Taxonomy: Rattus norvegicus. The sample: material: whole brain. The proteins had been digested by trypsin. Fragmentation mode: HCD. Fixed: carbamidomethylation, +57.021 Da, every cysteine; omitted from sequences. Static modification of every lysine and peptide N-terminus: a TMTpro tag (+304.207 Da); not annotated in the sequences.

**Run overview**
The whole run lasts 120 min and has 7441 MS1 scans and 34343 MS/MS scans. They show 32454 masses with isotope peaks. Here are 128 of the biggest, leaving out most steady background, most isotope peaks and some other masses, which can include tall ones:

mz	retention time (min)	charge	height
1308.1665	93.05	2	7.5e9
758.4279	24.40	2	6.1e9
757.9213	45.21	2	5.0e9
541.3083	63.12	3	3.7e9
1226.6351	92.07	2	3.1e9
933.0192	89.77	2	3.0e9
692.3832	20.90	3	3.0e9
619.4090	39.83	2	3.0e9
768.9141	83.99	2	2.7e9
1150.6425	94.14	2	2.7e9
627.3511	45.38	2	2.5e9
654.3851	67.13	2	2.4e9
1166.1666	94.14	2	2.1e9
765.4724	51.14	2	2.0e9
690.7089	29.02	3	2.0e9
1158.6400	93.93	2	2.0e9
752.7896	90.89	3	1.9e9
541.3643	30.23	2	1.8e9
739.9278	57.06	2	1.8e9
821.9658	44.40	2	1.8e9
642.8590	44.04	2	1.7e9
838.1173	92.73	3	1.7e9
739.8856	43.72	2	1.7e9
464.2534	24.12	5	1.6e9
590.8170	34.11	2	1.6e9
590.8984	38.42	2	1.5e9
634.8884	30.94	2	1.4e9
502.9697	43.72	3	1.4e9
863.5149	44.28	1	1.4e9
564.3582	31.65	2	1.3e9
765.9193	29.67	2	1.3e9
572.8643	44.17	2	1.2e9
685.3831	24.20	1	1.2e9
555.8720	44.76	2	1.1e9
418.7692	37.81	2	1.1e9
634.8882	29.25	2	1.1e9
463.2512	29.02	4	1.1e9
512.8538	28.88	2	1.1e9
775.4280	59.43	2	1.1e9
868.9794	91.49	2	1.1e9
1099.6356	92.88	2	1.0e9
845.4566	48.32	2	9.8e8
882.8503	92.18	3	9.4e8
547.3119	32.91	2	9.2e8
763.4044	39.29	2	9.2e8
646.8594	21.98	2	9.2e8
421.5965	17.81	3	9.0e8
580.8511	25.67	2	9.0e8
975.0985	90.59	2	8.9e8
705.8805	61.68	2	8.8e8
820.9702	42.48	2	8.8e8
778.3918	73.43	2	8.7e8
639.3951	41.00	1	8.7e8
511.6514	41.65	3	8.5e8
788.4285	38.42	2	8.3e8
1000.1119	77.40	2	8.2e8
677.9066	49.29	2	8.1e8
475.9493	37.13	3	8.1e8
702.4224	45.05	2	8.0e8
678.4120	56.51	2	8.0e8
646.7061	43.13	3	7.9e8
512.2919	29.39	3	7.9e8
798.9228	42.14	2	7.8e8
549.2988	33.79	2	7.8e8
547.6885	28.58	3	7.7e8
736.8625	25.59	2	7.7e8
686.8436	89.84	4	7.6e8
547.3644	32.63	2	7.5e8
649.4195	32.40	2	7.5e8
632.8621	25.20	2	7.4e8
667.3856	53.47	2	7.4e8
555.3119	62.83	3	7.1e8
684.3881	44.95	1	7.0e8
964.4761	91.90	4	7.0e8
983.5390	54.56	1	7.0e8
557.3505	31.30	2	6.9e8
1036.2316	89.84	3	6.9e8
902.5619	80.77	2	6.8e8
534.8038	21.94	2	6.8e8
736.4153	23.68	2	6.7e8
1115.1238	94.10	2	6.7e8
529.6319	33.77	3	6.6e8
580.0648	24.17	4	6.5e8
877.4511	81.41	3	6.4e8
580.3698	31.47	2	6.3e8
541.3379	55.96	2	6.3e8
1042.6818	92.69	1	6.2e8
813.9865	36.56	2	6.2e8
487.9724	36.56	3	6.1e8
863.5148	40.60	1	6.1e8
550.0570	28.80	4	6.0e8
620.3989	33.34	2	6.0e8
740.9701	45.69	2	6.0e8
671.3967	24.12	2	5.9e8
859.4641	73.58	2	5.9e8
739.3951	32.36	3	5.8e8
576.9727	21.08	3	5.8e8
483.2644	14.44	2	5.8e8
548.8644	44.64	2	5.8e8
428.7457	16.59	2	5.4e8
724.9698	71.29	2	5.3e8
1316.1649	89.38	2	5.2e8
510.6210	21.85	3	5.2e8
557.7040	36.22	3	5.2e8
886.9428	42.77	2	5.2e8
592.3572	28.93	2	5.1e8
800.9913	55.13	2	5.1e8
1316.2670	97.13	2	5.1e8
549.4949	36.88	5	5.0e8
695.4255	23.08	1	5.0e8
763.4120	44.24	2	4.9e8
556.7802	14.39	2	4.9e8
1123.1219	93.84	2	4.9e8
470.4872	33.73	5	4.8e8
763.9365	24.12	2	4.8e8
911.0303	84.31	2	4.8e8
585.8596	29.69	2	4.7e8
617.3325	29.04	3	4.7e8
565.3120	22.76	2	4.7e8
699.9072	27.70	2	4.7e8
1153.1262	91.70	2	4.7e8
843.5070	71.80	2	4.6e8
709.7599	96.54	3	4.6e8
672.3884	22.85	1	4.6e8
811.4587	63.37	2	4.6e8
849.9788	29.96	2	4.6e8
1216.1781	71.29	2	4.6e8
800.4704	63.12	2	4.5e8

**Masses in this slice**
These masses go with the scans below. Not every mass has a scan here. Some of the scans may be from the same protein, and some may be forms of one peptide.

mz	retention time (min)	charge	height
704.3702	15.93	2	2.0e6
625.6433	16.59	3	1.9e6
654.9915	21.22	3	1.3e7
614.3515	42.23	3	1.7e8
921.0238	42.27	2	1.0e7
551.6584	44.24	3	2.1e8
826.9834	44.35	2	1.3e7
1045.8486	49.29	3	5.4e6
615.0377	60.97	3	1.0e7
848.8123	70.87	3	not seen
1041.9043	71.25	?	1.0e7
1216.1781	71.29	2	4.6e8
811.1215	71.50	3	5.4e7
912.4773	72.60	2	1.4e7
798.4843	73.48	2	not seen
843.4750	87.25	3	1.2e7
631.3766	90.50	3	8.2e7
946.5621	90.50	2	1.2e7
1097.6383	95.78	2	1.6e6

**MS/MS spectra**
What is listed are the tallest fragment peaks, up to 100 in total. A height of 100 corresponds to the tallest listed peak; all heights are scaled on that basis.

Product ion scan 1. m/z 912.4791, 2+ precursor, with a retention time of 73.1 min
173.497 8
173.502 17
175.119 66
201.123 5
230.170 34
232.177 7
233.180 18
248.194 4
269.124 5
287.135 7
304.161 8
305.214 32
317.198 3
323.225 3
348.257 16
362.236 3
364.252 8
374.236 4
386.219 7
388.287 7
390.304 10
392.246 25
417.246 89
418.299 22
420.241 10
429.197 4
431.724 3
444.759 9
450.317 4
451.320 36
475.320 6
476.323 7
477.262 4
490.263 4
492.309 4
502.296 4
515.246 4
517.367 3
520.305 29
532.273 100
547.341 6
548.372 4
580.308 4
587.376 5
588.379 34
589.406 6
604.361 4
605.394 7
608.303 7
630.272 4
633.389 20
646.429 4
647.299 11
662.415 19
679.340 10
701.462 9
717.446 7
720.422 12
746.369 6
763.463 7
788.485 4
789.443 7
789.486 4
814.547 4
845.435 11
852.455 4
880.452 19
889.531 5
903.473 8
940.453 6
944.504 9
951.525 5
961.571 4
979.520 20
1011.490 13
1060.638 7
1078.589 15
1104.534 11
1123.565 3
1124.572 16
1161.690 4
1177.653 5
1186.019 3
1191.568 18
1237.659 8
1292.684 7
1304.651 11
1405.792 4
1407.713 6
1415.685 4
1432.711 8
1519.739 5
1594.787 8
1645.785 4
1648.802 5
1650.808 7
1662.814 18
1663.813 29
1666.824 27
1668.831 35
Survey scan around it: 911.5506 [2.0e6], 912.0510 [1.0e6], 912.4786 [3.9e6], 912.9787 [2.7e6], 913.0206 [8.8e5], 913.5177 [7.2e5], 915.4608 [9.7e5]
Proposed sequence: SQLSCVVVDDIER [99%]
From: Vesicle-fusing ATPase (Nsf, Q9QUL6)
Peak labels: 175.119 is y1, 304.161 is y2, 417.246 is y3, 532.273 is y4, 647.299 is y5, 746.369 is y6, 845.435 is y7, 944.504 is y8, 1104.534 is y9, 1191.568 is y10, 1304.651 is y11, 1432.711 is y12, 392.246 is b1, 520.305 is b2, 633.389 is b3, 720.422 is b4, 880.452 is b5, 979.520 is b6, 1078.589 is b7, 1177.653 is b8, 1292.684 is b9, 1407.713 is b10, 287.135 is y2-NH3, 515.246 is y4-NH3, 630.272 is y5-NH3, 1415.685 is y12-NH3, 502.296 is b2-H2O, 364.252 is a1, 492.309 is a2, 605.394 is a3, 852.455 is a5, 951.525 is a6, 903.473 is precursor-H2O++, 201.123 is LS internal, 429.197 is VVDD internal, 305.214 is cleaved tag
Looks chimeric with: DGMAFNALIHK, charge 2, m/z 913.02; its peaks: 451.320 is y1, 477.262 is b2, 588.379 is y2, 608.303 is b3, 679.340 is b4, 701.462 is y3, 814.547 is y4, 940.453 is b6, 1011.490 is b7, 1124.572 is b8, 1237.659 is b9, 1405.792 is y10

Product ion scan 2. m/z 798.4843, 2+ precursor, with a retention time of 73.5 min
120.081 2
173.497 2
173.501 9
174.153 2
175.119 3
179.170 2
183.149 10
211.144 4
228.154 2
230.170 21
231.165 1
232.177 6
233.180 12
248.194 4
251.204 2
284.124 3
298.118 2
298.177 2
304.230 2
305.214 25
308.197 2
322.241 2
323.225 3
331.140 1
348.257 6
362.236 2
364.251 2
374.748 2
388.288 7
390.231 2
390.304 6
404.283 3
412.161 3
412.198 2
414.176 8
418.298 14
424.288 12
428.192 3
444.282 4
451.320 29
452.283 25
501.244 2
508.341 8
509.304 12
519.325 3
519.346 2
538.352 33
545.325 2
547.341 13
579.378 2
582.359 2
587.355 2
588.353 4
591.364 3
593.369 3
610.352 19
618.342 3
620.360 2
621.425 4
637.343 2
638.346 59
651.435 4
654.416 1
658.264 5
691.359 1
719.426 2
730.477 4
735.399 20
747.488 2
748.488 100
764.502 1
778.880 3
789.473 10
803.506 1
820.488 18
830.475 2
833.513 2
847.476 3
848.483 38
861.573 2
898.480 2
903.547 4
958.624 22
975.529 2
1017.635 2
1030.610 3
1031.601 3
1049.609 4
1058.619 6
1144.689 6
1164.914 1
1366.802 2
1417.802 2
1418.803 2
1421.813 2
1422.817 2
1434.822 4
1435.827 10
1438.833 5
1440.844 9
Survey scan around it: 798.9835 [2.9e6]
Proposed sequence: FGEPIPISK [99%]
From: Fumarylacetoacetase (Fah, P25093)
Peak labels: 451.320 is y1, 538.352 is y2, 651.435 is y3, 748.488 is y4, 374.748 is y4++, 861.573 is y5, 958.624 is y6, 1144.689 is y8, 452.283 is b1, 509.304 is b2, 638.346 is b3, 735.399 is b4, 848.483 is b5, 1058.619 is b7, 730.477 is y4-H2O, 830.475 is b5-H2O, 424.288 is a1, 610.352 is a3, 820.488 is a5, 183.149 is PI-CO internal, 211.144 is PI internal, 284.124 is GEP internal, 298.177 is PIS internal, 308.197 is PIP internal, 120.081 is immonium F, 305.214 is cleaved tag

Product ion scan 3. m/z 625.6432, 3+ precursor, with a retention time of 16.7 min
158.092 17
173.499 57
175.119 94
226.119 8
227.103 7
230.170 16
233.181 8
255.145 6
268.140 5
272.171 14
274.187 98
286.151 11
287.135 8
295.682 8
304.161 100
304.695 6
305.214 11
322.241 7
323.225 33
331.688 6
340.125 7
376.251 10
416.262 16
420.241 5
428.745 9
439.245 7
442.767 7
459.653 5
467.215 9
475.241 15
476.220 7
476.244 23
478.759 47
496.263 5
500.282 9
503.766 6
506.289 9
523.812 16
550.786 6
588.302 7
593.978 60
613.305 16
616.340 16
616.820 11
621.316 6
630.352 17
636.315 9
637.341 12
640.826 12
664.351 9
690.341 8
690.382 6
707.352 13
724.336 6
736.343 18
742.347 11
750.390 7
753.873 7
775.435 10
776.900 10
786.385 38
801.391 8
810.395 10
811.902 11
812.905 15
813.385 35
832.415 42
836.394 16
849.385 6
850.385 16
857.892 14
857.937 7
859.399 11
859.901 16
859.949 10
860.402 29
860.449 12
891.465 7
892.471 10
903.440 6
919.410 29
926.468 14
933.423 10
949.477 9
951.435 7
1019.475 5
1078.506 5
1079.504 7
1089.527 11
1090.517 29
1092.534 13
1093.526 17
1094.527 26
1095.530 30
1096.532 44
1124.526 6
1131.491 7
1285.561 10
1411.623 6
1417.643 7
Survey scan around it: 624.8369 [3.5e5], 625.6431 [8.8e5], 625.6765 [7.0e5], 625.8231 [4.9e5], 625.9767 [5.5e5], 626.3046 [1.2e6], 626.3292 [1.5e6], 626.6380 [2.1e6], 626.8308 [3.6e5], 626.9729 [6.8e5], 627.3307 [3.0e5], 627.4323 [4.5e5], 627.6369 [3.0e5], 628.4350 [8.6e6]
Proposed sequence: ERGPPDGSLNEDER [99%]
From: Tyrosine-protein kinase (Abl1, E9PT20)
Peak labels: 175.119 is y1, 304.161 is y2, 919.410 is y8, 1131.491 is y10, 1285.561 is y12, 295.682 is b2++, 478.759 is b6++, 550.786 is b8++, 664.351 is b10++, 786.385 is b12++, 158.092 is y1-NH3, 286.151 is y2-H2O, 287.135 is y2-NH3, 630.352 is b3-NH3, 305.214 is cleaved tag
Looks chimeric with: DSEAELQR, charge 2, m/z 626.33; its peaks: 416.262 is y3, 616.340 is y5, 636.315 is b3, 707.352 is b4, 832.415 is y7, 836.394 is b5, 949.477 is b6

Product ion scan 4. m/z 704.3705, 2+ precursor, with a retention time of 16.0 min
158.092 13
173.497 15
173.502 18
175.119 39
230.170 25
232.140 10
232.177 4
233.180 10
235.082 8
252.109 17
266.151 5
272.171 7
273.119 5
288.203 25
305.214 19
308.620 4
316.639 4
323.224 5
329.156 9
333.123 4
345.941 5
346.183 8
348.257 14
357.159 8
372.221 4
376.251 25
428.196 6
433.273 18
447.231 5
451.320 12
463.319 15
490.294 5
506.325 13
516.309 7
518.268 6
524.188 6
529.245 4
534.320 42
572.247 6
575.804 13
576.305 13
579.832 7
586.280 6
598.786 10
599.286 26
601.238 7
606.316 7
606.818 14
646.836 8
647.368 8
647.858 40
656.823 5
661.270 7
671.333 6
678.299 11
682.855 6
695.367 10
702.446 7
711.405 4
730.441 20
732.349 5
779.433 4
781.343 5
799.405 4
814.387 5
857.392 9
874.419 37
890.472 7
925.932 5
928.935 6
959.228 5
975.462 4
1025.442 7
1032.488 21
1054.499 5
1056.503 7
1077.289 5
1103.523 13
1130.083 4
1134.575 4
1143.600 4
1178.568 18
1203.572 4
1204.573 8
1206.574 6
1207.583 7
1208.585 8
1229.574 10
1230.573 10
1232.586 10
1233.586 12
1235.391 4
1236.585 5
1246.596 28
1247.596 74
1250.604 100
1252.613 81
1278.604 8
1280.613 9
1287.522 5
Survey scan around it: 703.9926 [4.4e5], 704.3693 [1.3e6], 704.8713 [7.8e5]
Proposed sequence: AGTPVCATNGR [99%]
From: Complement factor I (Cfi, Q9WUW3)
Peak labels: 175.119 is y1, 232.140 is y2, 346.183 is y3, 447.231 is y4, 518.268 is y5, 678.299 is y6, 874.419 is y8, 975.462 is y9, 1032.488 is y10, 376.251 is b1, 433.273 is b2, 534.320 is b3, 730.441 is b5, 890.472 is b6, 158.092 is y1-NH3, 329.156 is y3-NH3, 661.270 is y6-NH3, 857.392 is y8-NH3, 516.309 is b3-H2O, 348.257 is a1, 506.325 is a3, 702.446 is a5, 695.367 is precursor-H2O++, 273.119 is TNG internal, 333.123 is CAT internal, 357.159 is PVC internal, 428.196 is PVCA internal, 529.245 is PVCAT internal, 305.214 is cleaved tag

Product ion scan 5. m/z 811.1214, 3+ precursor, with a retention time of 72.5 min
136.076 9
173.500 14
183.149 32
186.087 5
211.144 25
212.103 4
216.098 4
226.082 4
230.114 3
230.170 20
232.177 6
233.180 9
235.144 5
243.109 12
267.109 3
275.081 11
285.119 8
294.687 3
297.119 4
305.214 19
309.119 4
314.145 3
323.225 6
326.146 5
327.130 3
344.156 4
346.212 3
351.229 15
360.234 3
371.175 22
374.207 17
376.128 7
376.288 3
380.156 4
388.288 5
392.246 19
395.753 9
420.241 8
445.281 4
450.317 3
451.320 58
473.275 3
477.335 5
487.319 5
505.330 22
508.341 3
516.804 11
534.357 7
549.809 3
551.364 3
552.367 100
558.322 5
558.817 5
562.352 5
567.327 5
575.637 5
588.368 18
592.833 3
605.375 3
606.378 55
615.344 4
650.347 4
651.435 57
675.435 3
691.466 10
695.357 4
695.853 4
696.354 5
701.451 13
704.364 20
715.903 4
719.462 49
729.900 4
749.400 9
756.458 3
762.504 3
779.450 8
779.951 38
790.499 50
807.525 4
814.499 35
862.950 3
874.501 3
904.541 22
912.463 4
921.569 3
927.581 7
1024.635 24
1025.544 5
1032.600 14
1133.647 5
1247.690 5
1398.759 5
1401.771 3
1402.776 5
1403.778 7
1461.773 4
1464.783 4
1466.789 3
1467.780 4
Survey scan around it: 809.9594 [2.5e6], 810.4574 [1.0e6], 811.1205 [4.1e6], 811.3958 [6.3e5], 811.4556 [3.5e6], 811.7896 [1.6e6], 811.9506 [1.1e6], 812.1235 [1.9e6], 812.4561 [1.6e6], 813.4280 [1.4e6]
Proposed sequence: SITIANQTNCPLYVTK [99%]
From: Dihydropyrimidinase-related protein 2 (Dpysl2, P47942)
Peak labels: 451.320 is y1, 552.367 is y2, 651.435 is y3, 814.499 is y4, 927.581 is y5, 1024.635 is y6, 592.833 is y7++, 392.246 is b1, 505.330 is b2, 606.378 is b3, 719.462 is b4, 790.499 is b5, 904.541 is b6, 1032.600 is b7, 1133.647 is b8, 1247.690 is b9, 534.357 is y2-H2O, 487.319 is b2-H2O, 588.368 is b3-H2O, 701.451 is b4-H2O, 477.335 is a2, 691.466 is a4, 762.504 is a5, 183.149 is PL-CO internal, 186.087 is AN internal, 211.144 is PL internal, 212.103 is QT-H2O internal, 216.098 is TN internal, 230.114 is QT internal, 243.109 is NQ internal, 275.081 is NC internal, 314.145 is ANQ internal, 326.146 is NQT-H2O internal, 344.156 is NQT internal, 371.175 is CPL internal, 374.207 is PLY internal, 376.128 is TNC internal, 473.275 is PLYV internal, 136.076 is immonium Y, 305.214 is cleaved tag

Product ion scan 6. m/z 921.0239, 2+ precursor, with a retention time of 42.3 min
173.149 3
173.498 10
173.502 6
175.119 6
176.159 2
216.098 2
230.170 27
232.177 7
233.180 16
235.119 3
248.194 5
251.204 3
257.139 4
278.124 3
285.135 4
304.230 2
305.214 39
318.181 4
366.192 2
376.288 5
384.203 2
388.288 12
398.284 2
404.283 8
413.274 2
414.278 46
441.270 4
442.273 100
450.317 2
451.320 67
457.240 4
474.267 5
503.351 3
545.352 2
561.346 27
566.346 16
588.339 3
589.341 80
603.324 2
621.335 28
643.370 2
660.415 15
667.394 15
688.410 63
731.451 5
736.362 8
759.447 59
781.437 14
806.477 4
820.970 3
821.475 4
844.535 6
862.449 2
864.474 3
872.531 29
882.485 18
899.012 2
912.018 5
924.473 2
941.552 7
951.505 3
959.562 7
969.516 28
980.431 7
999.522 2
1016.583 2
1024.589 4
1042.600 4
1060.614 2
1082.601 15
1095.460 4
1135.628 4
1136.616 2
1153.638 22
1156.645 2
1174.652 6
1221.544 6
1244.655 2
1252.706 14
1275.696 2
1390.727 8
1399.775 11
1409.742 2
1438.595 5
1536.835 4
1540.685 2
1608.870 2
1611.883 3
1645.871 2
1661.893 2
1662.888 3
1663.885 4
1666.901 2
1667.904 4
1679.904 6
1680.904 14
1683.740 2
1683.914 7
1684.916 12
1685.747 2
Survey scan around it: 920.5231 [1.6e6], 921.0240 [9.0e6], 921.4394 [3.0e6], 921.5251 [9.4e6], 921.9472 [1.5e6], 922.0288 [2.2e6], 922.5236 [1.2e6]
Proposed sequence: HFVALSTNTDK [99%]
From: Glucose-6-phosphate isomerase (Gpi, Q6P6V0)
Peak labels: 451.320 is y1, 566.346 is y2, 667.394 is y3, 781.437 is y4, 882.485 is y5, 969.516 is y6, 1082.601 is y7, 1153.638 is y8, 1252.706 is y9, 1399.775 is y10, 442.273 is b1, 589.341 is b2, 688.410 is b3, 759.447 is b4, 872.531 is b5, 959.562 is b6, 1060.614 is b7, 1174.652 is b8, 1275.696 is b9, 1390.727 is b10, 864.474 is y5-H2O, 951.505 is y6-H2O, 1135.628 is y8-H2O, 1136.616 is y8-NH3, 941.552 is b6-H2O, 1042.600 is b7-H2O, 1156.645 is b8-H2O, 414.278 is a1, 561.346 is a2, 660.415 is a3, 731.451 is a4, 844.535 is a5, 912.018 is precursor-H2O++, 216.098 is TN internal, 318.181 is FVA internal, 305.214 is cleaved tag
Looks chimeric with: VVEDDEDDFPTTR, charge 2, m/z 921.44; its peaks: 175.119 is y1, 474.267 is y4, 503.351 is b2, 621.335 is y5, 736.362 is y6, 862.449 is b5, 980.431 is y8, 1095.460 is y9, 1221.544 is b8, 1438.595 is y12

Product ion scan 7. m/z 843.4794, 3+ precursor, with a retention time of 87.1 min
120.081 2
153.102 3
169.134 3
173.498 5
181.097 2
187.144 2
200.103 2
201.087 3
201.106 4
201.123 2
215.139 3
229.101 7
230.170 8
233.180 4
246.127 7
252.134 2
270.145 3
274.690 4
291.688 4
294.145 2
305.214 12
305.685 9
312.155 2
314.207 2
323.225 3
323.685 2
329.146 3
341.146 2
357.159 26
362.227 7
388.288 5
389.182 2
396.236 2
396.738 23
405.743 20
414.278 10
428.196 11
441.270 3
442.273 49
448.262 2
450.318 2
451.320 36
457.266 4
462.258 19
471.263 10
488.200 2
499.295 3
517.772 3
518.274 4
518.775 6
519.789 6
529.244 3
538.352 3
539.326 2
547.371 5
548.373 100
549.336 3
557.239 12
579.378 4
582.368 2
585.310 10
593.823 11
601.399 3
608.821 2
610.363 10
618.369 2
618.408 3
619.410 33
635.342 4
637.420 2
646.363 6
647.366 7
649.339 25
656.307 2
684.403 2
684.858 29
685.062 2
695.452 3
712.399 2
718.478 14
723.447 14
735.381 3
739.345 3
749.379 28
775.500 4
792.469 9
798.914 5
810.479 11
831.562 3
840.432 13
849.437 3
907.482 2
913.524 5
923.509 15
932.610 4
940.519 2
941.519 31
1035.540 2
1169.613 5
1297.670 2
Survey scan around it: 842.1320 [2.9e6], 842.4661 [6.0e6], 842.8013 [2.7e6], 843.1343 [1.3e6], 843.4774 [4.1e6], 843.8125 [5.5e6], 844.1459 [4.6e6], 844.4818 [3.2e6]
Proposed sequence: HPALSMPMQAEVTLVAPK [99%]
From: Immunoglobulin superfamily member 21 (Igsf21, M0RAS4)
Peak labels: 451.320 is y1, 548.373 is y2, 274.690 is y2++, 619.410 is y3, 718.478 is y4, 831.562 is y5, 932.610 is y6, 442.273 is b1, 539.326 is b2, 610.363 is b3, 305.685 is b3++, 723.447 is b4, 362.227 is b4++, 810.479 is b5, 405.743 is b5++, 941.519 is b6, 471.263 is b6++, 519.789 is b7++, 1169.613 is b8, 585.310 is b8++, 1297.670 is b9, 649.339 is b9++, 684.858 is b10++, 749.379 is b11++, 798.914 is b12++, 849.437 is b13++, 601.399 is y3-H2O, 792.469 is b5-H2O, 396.738 is b5-H2O++, 923.509 is b6-H2O, 462.258 is b6-H2O++, 840.432 is b13-H2O++, 414.278 is a1, 582.368 is a3, 695.452 is a4, 913.524 is a6, 187.144 is TL-CO internal, 200.103 is QA internal, 201.087 is AE internal, 201.106 is MP-CO internal, 201.123 is LS internal, 215.139 is TL internal, 229.101 is MP internal, 314.207 is VTL internal, 329.146 is QAE internal, 357.159 is PMQ internal, 428.196 is PMQA internal, 488.200 is MPMQ internal, 557.239 is PMQAE internal, 656.307 is PMQAEV internal, 305.214 is cleaved tag

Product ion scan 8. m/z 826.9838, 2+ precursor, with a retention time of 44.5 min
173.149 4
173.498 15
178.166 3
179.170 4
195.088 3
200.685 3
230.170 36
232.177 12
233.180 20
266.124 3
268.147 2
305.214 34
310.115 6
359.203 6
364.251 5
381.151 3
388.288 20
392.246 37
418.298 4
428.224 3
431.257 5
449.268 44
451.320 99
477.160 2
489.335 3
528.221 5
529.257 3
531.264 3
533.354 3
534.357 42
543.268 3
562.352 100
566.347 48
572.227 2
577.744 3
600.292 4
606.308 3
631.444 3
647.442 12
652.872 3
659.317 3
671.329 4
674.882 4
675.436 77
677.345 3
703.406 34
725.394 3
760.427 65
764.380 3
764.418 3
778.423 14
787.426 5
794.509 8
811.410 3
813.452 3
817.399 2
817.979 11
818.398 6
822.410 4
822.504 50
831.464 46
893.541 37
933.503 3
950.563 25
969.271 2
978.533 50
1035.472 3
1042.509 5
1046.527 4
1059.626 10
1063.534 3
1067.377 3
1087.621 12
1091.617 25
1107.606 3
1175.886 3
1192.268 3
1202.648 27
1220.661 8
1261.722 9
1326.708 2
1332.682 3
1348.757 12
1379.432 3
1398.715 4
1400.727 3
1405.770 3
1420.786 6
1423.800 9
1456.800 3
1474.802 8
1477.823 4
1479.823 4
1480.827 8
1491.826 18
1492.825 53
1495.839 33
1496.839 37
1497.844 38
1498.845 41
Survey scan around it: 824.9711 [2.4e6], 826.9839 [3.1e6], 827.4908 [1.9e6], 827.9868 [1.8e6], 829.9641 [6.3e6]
Proposed sequence: SGIIFAGHDK [99%]
From: Limbic system-associated membrane protein (Lsamp, Q62813)
Peak labels: 451.320 is y1, 566.347 is y2, 703.406 is y3, 760.427 is y4, 831.464 is y5, 978.533 is y6, 1091.617 is y7, 1261.722 is y9, 392.246 is b1, 449.268 is b2, 562.352 is b3, 675.436 is b4, 822.504 is b5, 893.541 is b6, 950.563 is b7, 1087.621 is b8, 1202.648 is b9, 813.452 is y5-H2O, 431.257 is b2-H2O, 364.251 is a1, 534.357 is a3, 647.442 is a4, 794.509 is a5, 1059.626 is a8, 817.979 is precursor-H2O++, 195.088 is GH internal, 266.124 is AGH internal, 310.115 is GHD internal, 381.151 is AGHD internal, 305.214 is cleaved tag

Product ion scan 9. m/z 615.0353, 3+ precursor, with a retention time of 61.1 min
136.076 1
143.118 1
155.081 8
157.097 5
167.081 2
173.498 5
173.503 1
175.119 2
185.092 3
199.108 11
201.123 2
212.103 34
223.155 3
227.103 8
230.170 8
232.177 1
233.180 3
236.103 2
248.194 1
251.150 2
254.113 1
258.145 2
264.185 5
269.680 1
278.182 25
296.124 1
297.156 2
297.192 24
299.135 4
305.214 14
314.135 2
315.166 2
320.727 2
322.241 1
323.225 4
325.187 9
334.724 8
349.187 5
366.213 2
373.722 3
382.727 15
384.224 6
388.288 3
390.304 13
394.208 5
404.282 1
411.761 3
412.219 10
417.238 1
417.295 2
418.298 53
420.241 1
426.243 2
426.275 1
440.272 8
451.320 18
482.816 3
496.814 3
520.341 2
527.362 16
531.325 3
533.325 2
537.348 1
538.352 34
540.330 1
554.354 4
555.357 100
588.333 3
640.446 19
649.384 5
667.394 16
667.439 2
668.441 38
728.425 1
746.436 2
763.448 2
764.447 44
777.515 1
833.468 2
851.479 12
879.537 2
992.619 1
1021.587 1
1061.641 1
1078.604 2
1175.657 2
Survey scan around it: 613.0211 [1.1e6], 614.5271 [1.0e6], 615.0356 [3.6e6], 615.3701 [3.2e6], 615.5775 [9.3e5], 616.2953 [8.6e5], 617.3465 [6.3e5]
Proposed sequence: IHIPGGLSPESK [99%]
From: Selenocysteine-specific elongation factor (Eefsec, A0A8I6AN39)
Peak labels: 451.320 is y1, 538.352 is y2, 269.680 is y2++, 667.394 is y3, 764.447 is y4, 382.727 is y4++, 851.479 is y5, 426.243 is y5++, 1021.587 is y7, 1078.604 is y8, 1175.657 is y9, 588.333 is y9++, 418.298 is b1, 555.357 is b2, 278.182 is b2++, 668.441 is b3, 334.724 is b3++, 411.761 is b5++, 879.537 is b6, 440.272 is b6++, 992.619 is b7, 496.814 is b7++, 540.330 is b8++, 520.341 is y2-H2O, 649.384 is y3-H2O, 746.436 is y4-H2O, 373.722 is y4-H2O++, 833.468 is y5-H2O, 417.238 is y5-H2O++, 537.348 is b2-H2O, 1061.641 is b8-H2O, 531.325 is b8-H2O++, 390.304 is a1, 527.362 is a2, 640.446 is a3, 155.081 is PG internal, 157.097 is SP-CO internal, 167.081 is SP-H2O internal, 185.092 is SP internal, 199.108 is PE-CO internal, 201.123 is LS internal, 212.103 is PGG internal, 223.155 is HI-CO internal, 227.103 is PE internal, 251.150 is HI internal, 258.145 is GLS internal, 296.124 is SPE-H2O internal, 314.135 is SPE internal, 315.166 is GGLS internal, 325.187 is IPGG internal, 412.219 is PGGLS internal, 305.214 is cleaved tag

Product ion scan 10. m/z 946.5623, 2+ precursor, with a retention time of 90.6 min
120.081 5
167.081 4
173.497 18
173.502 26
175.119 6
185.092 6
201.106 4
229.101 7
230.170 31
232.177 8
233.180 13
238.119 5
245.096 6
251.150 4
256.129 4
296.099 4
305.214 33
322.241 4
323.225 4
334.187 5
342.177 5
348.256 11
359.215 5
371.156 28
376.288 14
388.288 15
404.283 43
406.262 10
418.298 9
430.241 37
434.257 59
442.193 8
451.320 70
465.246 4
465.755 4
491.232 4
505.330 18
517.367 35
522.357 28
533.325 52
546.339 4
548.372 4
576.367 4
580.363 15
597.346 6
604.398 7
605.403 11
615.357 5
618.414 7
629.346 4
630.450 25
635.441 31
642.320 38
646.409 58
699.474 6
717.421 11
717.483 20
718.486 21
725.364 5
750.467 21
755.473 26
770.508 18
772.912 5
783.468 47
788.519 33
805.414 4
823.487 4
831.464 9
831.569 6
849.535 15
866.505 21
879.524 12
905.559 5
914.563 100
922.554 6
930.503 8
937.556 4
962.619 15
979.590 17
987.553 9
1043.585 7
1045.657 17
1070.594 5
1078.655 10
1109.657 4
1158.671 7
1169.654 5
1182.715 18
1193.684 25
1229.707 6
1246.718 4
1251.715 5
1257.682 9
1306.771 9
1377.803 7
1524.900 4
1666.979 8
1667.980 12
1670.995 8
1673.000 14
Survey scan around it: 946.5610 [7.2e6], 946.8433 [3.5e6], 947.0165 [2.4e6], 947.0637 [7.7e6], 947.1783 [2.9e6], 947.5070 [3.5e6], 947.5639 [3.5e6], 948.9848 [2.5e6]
Proposed sequence: EVLHM(+15.99)LVDLAK [99%]
From: Glucose-6-phosphate isomerase (Gpi, Q6P6V0)
Peak labels: 451.320 is y1, 522.357 is y2, 635.441 is y3, 750.467 is y4, 849.535 is y5, 962.619 is y6, 1109.657 is y7, 1246.718 is y8, 434.257 is b1, 533.325 is b2, 646.409 is b3, 783.468 is b4, 930.503 is b5, 465.755 is b5++, 1043.585 is b6, 1257.682 is b8, 629.346 is b8++, 1045.657 is y7-CH4SO, 1182.715 is y8-CH4SO, 866.505 is b5-CH4SO, 979.590 is b6-CH4SO, 1078.655 is b7-CH4SO, 1193.684 is b8-CH4SO, 1306.771 is b9-CH4SO, 1377.803 is b10-CH4SO, 406.262 is a1, 505.330 is a2, 618.414 is a3, 755.473 is a4, 914.563 is precursor-CH4SO++, 937.556 is precursor-H2O++, 305.214 is cleaved tag

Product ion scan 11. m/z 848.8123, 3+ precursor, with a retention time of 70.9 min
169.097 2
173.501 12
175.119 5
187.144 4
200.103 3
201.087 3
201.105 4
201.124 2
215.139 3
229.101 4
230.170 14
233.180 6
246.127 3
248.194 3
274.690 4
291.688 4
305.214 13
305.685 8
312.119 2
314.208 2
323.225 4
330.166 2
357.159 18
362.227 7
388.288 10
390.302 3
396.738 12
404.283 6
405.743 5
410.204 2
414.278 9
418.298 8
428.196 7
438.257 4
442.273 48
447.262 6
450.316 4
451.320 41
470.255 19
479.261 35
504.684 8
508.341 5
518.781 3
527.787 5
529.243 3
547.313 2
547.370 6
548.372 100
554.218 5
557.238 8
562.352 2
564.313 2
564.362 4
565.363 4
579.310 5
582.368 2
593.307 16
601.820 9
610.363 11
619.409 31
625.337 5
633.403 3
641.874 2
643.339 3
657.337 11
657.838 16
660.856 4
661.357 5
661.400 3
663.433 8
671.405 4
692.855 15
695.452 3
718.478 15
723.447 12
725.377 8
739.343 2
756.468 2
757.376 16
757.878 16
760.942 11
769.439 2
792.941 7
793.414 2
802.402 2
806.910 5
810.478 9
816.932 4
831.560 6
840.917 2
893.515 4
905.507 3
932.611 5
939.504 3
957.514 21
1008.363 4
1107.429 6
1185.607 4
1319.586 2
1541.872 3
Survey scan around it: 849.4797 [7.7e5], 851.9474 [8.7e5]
Compared with scan 7, this peptide measures about 16.00 Da heavier. Recurring here: scan 7's b5++, y1, y2, y2++, y3, y4, y5 and y6. Moved by the same mass, divided by the ion's charge: that scan's b6 to 957.514, b6++ to 479.261, b7++ to 527.787, b8 to 1185.607, b8++ to 593.307.
Proposed sequence: HPALSM(+15.99)PMQAEVTLVAPK [99%]
From: Immunoglobulin superfamily member 21 (Igsf21, M0RAS4)
Peak labels: 451.320 is y1, 548.372 is y2, 274.690 is y2++, 619.409 is y3, 718.478 is y4, 831.560 is y5, 932.611 is y6, 442.273 is b1, 610.363 is b3, 305.685 is b3++, 723.447 is b4, 362.227 is b4++, 810.478 is b5, 405.743 is b5++, 957.514 is b6, 479.261 is b6++, 527.787 is b7++, 1185.607 is b8, 593.307 is b8++, 657.337 is b9++, 692.855 is b10++, 757.376 is b11++, 806.910 is b12++, 671.405 is y10-H2O++, 396.738 is b5-H2O++, 893.515 is b6-CH4SO, 939.504 is b6-H2O, 470.255 is b6-H2O++, 518.781 is b7-H2O++, 414.278 is a1, 582.368 is a3, 695.452 is a4, 169.097 is PA internal, 187.144 is TL-CO internal, 200.103 is QA internal, 201.087 is AE internal, 201.105 is PM-CO internal, 201.124 is LS internal, 215.139 is TL internal, 229.101 is PM internal, 314.208 is VTL internal, 330.166 is EVT internal, 357.159 is PMQ internal, 428.196 is PMQA internal, 557.238 is PMQAE internal, 305.214 is cleaved tag, 657.838 is b9++ isotope, 757.878 is b11++ isotope

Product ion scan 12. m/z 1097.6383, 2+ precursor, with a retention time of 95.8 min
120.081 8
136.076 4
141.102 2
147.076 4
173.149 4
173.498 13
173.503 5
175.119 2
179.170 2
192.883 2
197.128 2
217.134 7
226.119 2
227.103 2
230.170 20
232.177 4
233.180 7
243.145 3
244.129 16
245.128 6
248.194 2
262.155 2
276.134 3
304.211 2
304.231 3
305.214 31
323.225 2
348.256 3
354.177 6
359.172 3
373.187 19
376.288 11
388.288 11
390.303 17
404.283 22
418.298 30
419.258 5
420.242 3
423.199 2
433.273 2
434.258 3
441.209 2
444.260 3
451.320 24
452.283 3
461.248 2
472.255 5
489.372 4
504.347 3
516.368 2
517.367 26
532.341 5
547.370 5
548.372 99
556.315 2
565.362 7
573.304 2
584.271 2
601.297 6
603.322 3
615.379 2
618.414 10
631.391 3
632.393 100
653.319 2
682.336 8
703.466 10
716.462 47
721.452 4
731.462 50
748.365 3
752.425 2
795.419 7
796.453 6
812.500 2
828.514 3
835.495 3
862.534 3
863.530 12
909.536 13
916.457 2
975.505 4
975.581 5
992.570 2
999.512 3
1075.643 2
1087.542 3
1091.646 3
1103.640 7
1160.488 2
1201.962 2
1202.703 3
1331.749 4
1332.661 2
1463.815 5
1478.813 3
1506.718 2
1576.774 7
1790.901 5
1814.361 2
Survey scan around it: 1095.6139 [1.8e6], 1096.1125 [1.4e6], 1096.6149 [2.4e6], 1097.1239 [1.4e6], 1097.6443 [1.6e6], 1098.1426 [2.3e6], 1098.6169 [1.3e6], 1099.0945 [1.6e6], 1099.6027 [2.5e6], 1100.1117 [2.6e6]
Proposed sequence: LVDVPFQVEFPAPK [99%]
From: Amyloid beta precursor protein binding family B member 1 (Apbb1, P46933)
Peak labels: 451.320 is y1, 548.372 is y2, 716.462 is y4, 863.530 is y5, 992.570 is y6, 1091.646 is y7, 1463.815 is y10, 418.298 is b1, 517.367 is b2, 632.393 is b3, 731.462 is b4, 828.514 is b5, 975.581 is b6, 1103.640 is b7, 1202.703 is b8, 1331.749 is b9, 1478.813 is b10, 390.303 is a1, 489.372 is a2, 703.466 is a4, 1075.643 is a7, 197.128 is VP internal, 217.134 is PF-CO internal, 245.128 is PF internal, 276.134 is FQ internal, 373.187 is PFQ internal, 472.255 is VPFQ internal, 601.297 is PFQVE internal, 748.365 is PFQVEF internal, 120.081 is immonium F, 305.214 is cleaved tag

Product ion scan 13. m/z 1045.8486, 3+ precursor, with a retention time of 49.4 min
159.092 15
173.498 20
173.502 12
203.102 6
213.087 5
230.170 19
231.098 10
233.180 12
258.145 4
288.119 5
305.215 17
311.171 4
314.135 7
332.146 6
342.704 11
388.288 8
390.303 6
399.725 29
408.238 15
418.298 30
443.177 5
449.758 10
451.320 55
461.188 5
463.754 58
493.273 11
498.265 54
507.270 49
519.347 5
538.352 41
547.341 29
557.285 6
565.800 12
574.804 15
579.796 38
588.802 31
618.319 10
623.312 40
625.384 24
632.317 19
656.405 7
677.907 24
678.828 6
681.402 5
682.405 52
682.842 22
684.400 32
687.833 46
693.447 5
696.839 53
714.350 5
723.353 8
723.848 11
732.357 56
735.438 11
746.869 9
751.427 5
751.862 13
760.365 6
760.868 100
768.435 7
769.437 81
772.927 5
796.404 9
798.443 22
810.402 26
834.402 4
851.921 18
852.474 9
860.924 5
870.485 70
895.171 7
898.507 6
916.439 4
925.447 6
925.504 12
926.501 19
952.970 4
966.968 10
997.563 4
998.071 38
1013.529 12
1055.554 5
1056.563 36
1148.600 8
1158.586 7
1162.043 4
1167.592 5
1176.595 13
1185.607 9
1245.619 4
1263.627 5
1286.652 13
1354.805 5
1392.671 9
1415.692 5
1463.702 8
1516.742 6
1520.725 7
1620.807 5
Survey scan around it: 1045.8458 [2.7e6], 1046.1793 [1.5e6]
Proposed sequence: IEHNQSYSEAGVTETEWTSGSSK [99%]
From: Lamina-associated polypeptide 2, isoform beta (Tmpo, Q62733)
Peak labels: 451.320 is y1, 538.352 is y2, 625.384 is y3, 682.405 is y4, 769.437 is y5, 870.485 is y6, 1056.563 is y7, 1185.607 is y8, 1286.652 is y9, 1415.692 is y10, 1516.742 is y11, 418.298 is b1, 547.341 is b2, 684.400 is b3, 342.704 is b3++, 798.443 is b4, 399.725 is b4++, 926.501 is b5, 463.754 is b5++, 1013.529 is b6, 507.270 is b6++, 1176.595 is b7, 588.802 is b7++, 1263.627 is b8, 632.317 is b8++, 1392.671 is b9, 696.839 is b9++, 1463.702 is b10, 732.357 is b10++, 1520.725 is b11, 760.868 is b11++, 810.402 is b12++, 860.924 is b13++, 925.447 is b14++, 751.427 is y5-H2O, 852.474 is y6-H2O, 1167.592 is y8-H2O, 498.265 is b6-H2O++, 1158.586 is b7-H2O, 579.796 is b7-H2O++, 1245.619 is b8-H2O, 623.312 is b8-H2O++, 687.833 is b9-H2O++, 723.353 is b10-H2O++, 723.848 is b10-NH3++, 751.862 is b11-H2O++, 851.921 is b13-H2O++, 916.439 is b14-H2O++, 966.968 is b15-H2O++, 390.303 is a1, 519.347 is a2, 656.405 is a3, 898.507 is a5, 1148.600 is a7, 203.102 is TE-CO internal, 213.087 is TE-H2O internal, 231.098 is TE internal, 258.145 is GVT internal, 288.119 is SEA internal, 314.135 is TET-H2O internal, 332.146 is TET internal, 461.188 is TETE internal, 159.092 is immonium W, 305.215 is cleaved tag

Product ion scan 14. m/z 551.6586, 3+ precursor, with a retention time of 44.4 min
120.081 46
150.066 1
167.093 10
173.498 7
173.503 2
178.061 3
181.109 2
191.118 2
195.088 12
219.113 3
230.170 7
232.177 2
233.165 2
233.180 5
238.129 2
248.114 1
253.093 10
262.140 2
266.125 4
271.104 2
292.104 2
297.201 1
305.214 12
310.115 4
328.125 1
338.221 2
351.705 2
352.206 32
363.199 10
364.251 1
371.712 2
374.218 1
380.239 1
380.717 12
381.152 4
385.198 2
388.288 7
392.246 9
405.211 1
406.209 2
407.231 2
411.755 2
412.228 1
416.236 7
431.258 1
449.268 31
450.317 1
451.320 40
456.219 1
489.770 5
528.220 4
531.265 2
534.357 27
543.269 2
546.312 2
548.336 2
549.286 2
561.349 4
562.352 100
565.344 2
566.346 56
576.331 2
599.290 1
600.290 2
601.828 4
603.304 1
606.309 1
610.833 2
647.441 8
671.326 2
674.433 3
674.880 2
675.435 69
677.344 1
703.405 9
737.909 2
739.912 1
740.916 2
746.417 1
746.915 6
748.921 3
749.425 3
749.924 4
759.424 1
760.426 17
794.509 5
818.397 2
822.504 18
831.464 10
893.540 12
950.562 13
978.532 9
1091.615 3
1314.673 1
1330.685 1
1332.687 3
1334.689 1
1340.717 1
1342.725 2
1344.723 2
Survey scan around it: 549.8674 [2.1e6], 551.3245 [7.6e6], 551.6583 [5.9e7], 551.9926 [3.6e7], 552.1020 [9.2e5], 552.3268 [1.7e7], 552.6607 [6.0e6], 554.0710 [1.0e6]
The same neutral mass as scan 8, in a different charge state and at about the same time. The peaks in common include scan 8's b7, y1, y2, y3, y4, y5, y6 and y7.
Proposed sequence: SGIIFAGHDK [99%]
From: Limbic system-associated membrane protein (Lsamp, Q62813)
Peak labels: 451.320 is y1, 566.346 is y2, 703.405 is y3, 352.206 is y3++, 760.426 is y4, 380.717 is y4++, 831.464 is y5, 416.236 is y5++, 978.532 is y6, 489.770 is y6++, 1091.615 is y7, 546.312 is y7++, 392.246 is b1, 449.268 is b2, 562.352 is b3, 675.435 is b4, 822.504 is b5, 893.540 is b6, 950.562 is b7, 601.828 is b9++, 548.336 is y2-H2O, 371.712 is y4-H2O++, 407.231 is y5-H2O++, 431.258 is b2-H2O, 364.251 is a1, 534.357 is a3, 647.441 is a4, 794.509 is a5, 167.093 is GH-CO internal, 191.118 is FA-CO internal, 195.088 is GH internal, 219.113 is FA internal, 253.093 is HD internal, 266.125 is AGH internal, 310.115 is GHD internal, 381.152 is AGHD internal, 120.081 is immonium F, 305.214 is cleaved tag

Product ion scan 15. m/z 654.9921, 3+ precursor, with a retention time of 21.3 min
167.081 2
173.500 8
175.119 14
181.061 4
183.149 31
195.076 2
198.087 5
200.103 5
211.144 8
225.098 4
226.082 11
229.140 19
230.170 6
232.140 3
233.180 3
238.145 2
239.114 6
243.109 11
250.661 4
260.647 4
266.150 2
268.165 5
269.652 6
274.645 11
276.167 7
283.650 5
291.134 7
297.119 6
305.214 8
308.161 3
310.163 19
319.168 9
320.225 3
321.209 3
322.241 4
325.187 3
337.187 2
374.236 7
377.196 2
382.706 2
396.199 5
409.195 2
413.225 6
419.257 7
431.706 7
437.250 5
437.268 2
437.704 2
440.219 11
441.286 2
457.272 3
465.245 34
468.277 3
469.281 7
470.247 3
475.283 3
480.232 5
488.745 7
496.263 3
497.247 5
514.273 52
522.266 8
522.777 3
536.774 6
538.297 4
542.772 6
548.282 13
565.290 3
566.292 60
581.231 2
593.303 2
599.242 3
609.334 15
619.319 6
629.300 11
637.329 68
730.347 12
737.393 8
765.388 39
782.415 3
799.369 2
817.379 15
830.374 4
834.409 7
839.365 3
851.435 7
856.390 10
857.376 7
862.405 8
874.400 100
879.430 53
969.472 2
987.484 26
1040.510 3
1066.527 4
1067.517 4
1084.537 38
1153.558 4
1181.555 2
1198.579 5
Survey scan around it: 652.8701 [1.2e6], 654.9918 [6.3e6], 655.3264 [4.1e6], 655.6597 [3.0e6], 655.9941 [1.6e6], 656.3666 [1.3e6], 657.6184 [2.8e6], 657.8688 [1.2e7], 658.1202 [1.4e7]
Proposed sequence: CTAQNPLGSTDTHTR [99%]
From: Immunoglobulin superfamily member 21 (Igsf21, M0RAS4)
Peak labels: 175.119 is y1, 276.167 is y2, 413.225 is y3, 514.273 is y4, 629.300 is y5, 730.347 is y6, 817.379 is y7, 409.195 is y7++, 874.400 is y8, 437.704 is y8++, 987.484 is y9, 1084.537 is y10, 542.772 is y10++, 1198.579 is y11, 465.245 is b1, 566.292 is b2, 637.329 is b3, 765.388 is b4, 879.430 is b5, 396.199 is y3-NH3, 496.263 is y4-H2O, 497.247 is y4-NH3, 799.369 is y7-H2O, 856.390 is y8-H2O, 857.376 is y8-NH3, 969.472 is y9-H2O, 1066.527 is y10-H2O, 1067.517 is y10-NH3, 1181.555 is y11-NH3, 548.282 is b2-H2O, 619.319 is b3-H2O, 862.405 is b5-NH3, 437.250 is a1, 538.297 is a2, 609.334 is a3, 737.393 is a4, 851.435 is a5, 183.149 is PL-CO internal, 200.103 is AQ internal, 211.144 is PL internal, 239.114 is TH internal, 243.109 is QN internal, 268.165 is PLG internal, 325.187 is NPL internal, 305.214 is cleaved tag

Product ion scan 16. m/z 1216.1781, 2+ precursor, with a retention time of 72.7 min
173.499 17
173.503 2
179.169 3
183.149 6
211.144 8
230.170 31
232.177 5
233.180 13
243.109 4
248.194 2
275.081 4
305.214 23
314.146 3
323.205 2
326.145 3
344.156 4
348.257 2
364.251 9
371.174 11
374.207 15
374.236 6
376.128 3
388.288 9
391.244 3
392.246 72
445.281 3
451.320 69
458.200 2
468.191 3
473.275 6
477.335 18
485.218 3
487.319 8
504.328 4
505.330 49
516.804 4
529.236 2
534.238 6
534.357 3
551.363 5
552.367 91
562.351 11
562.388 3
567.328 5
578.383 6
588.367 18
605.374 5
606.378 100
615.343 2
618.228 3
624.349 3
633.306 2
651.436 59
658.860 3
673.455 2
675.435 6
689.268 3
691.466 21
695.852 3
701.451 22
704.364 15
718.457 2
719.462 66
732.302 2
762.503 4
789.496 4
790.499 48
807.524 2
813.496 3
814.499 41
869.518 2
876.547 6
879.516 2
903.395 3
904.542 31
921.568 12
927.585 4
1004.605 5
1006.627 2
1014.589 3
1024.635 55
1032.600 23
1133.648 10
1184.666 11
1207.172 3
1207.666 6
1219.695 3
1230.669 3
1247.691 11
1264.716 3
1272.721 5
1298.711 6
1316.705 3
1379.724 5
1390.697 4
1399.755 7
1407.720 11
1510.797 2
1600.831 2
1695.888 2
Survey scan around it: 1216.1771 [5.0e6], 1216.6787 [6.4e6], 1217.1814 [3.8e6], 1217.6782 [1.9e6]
Same neutral mass as scan 5, at another charge and at about the same time. The peaks in common include scan 5's b8, b9, y1, y2, y3, y4, y5 and y6.
Proposed sequence: SITIANQTNCPLYVTK [99%]
From: Dihydropyrimidinase-related protein 2 (Dpysl2, P47942)
Peak labels: 451.320 is y1, 552.367 is y2, 651.436 is y3, 814.499 is y4, 927.585 is y5, 1024.635 is y6, 1184.666 is y7, 1298.711 is y8, 1399.755 is y9, 392.246 is b1, 505.330 is b2, 606.378 is b3, 719.462 is b4, 790.499 is b5, 904.542 is b6, 1032.600 is b7, 1133.648 is b8, 1247.691 is b9, 1407.720 is b10, 534.357 is y2-H2O, 1006.627 is y6-H2O, 1510.797 is y10-NH3, 487.319 is b2-H2O, 588.367 is b3-H2O, 701.451 is b4-H2O, 1014.589 is b7-H2O, 1230.669 is b9-NH3, 1390.697 is b10-NH3, 1600.831 is b12-NH3, 364.251 is a1, 477.335 is a2, 578.383 is a3, 691.466 is a4, 762.503 is a5, 876.547 is a6, 1004.605 is a7, 1219.695 is a9, 1379.724 is a10, 1207.172 is precursor-H2O++, 1207.666 is precursor-NH3++, 183.149 is PL-CO internal, 211.144 is PL internal, 243.109 is NQ internal, 275.081 is NC internal, 314.146 is ANQ internal, 326.145 is NQT-H2O internal, 344.156 is NQT internal, 371.174 is CPL internal, 374.207 is PLY internal, 376.128 is TNC internal, 458.200 is NQTN internal, 473.275 is PLYV internal, 485.218 is NCPL internal, 534.238 is CPLY internal, 305.214 is cleaved tag

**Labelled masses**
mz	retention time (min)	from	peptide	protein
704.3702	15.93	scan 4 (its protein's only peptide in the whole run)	AGTPVCATNGR	Cfi (rests on one peptide)
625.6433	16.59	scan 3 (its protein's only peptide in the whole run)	ERGPPDGSLNEDER	Abl1 (rests on one peptide)
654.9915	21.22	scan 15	CTAQNPLGSTDTHTR	Igsf21
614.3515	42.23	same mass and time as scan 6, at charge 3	HFVALSTNTDK	Gpi
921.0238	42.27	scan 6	HFVALSTNTDK	Gpi
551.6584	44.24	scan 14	SGIIFAGHDK	Lsamp
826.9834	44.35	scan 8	SGIIFAGHDK	Lsamp
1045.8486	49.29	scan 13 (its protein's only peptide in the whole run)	IEHNQSYSEAGVTETEWTSGSSK	Tmpo (rests on one peptide)
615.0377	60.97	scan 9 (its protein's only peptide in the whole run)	IHIPGGLSPESK	Eefsec (rests on one peptide)
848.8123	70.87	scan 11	HPALSM(+15.99)PMQAEVTLVAPK	Igsf21
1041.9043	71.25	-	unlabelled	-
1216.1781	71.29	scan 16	SITIANQTNCPLYVTK	Dpysl2
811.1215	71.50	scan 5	SITIANQTNCPLYVTK	Dpysl2
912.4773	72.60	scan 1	SQLSCVVVDDIER	Nsf
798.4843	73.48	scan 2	FGEPIPISK	Fah
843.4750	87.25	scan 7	HPALSMPMQAEVTLVAPK	Igsf21
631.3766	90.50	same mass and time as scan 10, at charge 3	EVLHM(+15.99)LVDLAK	Gpi
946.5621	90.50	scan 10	EVLHM(+15.99)LVDLAK	Gpi
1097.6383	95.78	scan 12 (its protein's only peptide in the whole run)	LVDVPFQVEFPAPK	Apbb1 (rests on one peptide)

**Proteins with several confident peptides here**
- Scans 6 and 10: 2 peptides of Glucose-6-phosphate isomerase (Gpi, Q6P6V0). These scans cover residues 63-73 and 242-252 of its 558 residues.
- Scans 7, 11 and 15: 2 peptides of Immunoglobulin superfamily member 21 (Igsf21, M0RAS4). These scans cover residues 325-342 and 413-427 of its 468 residues.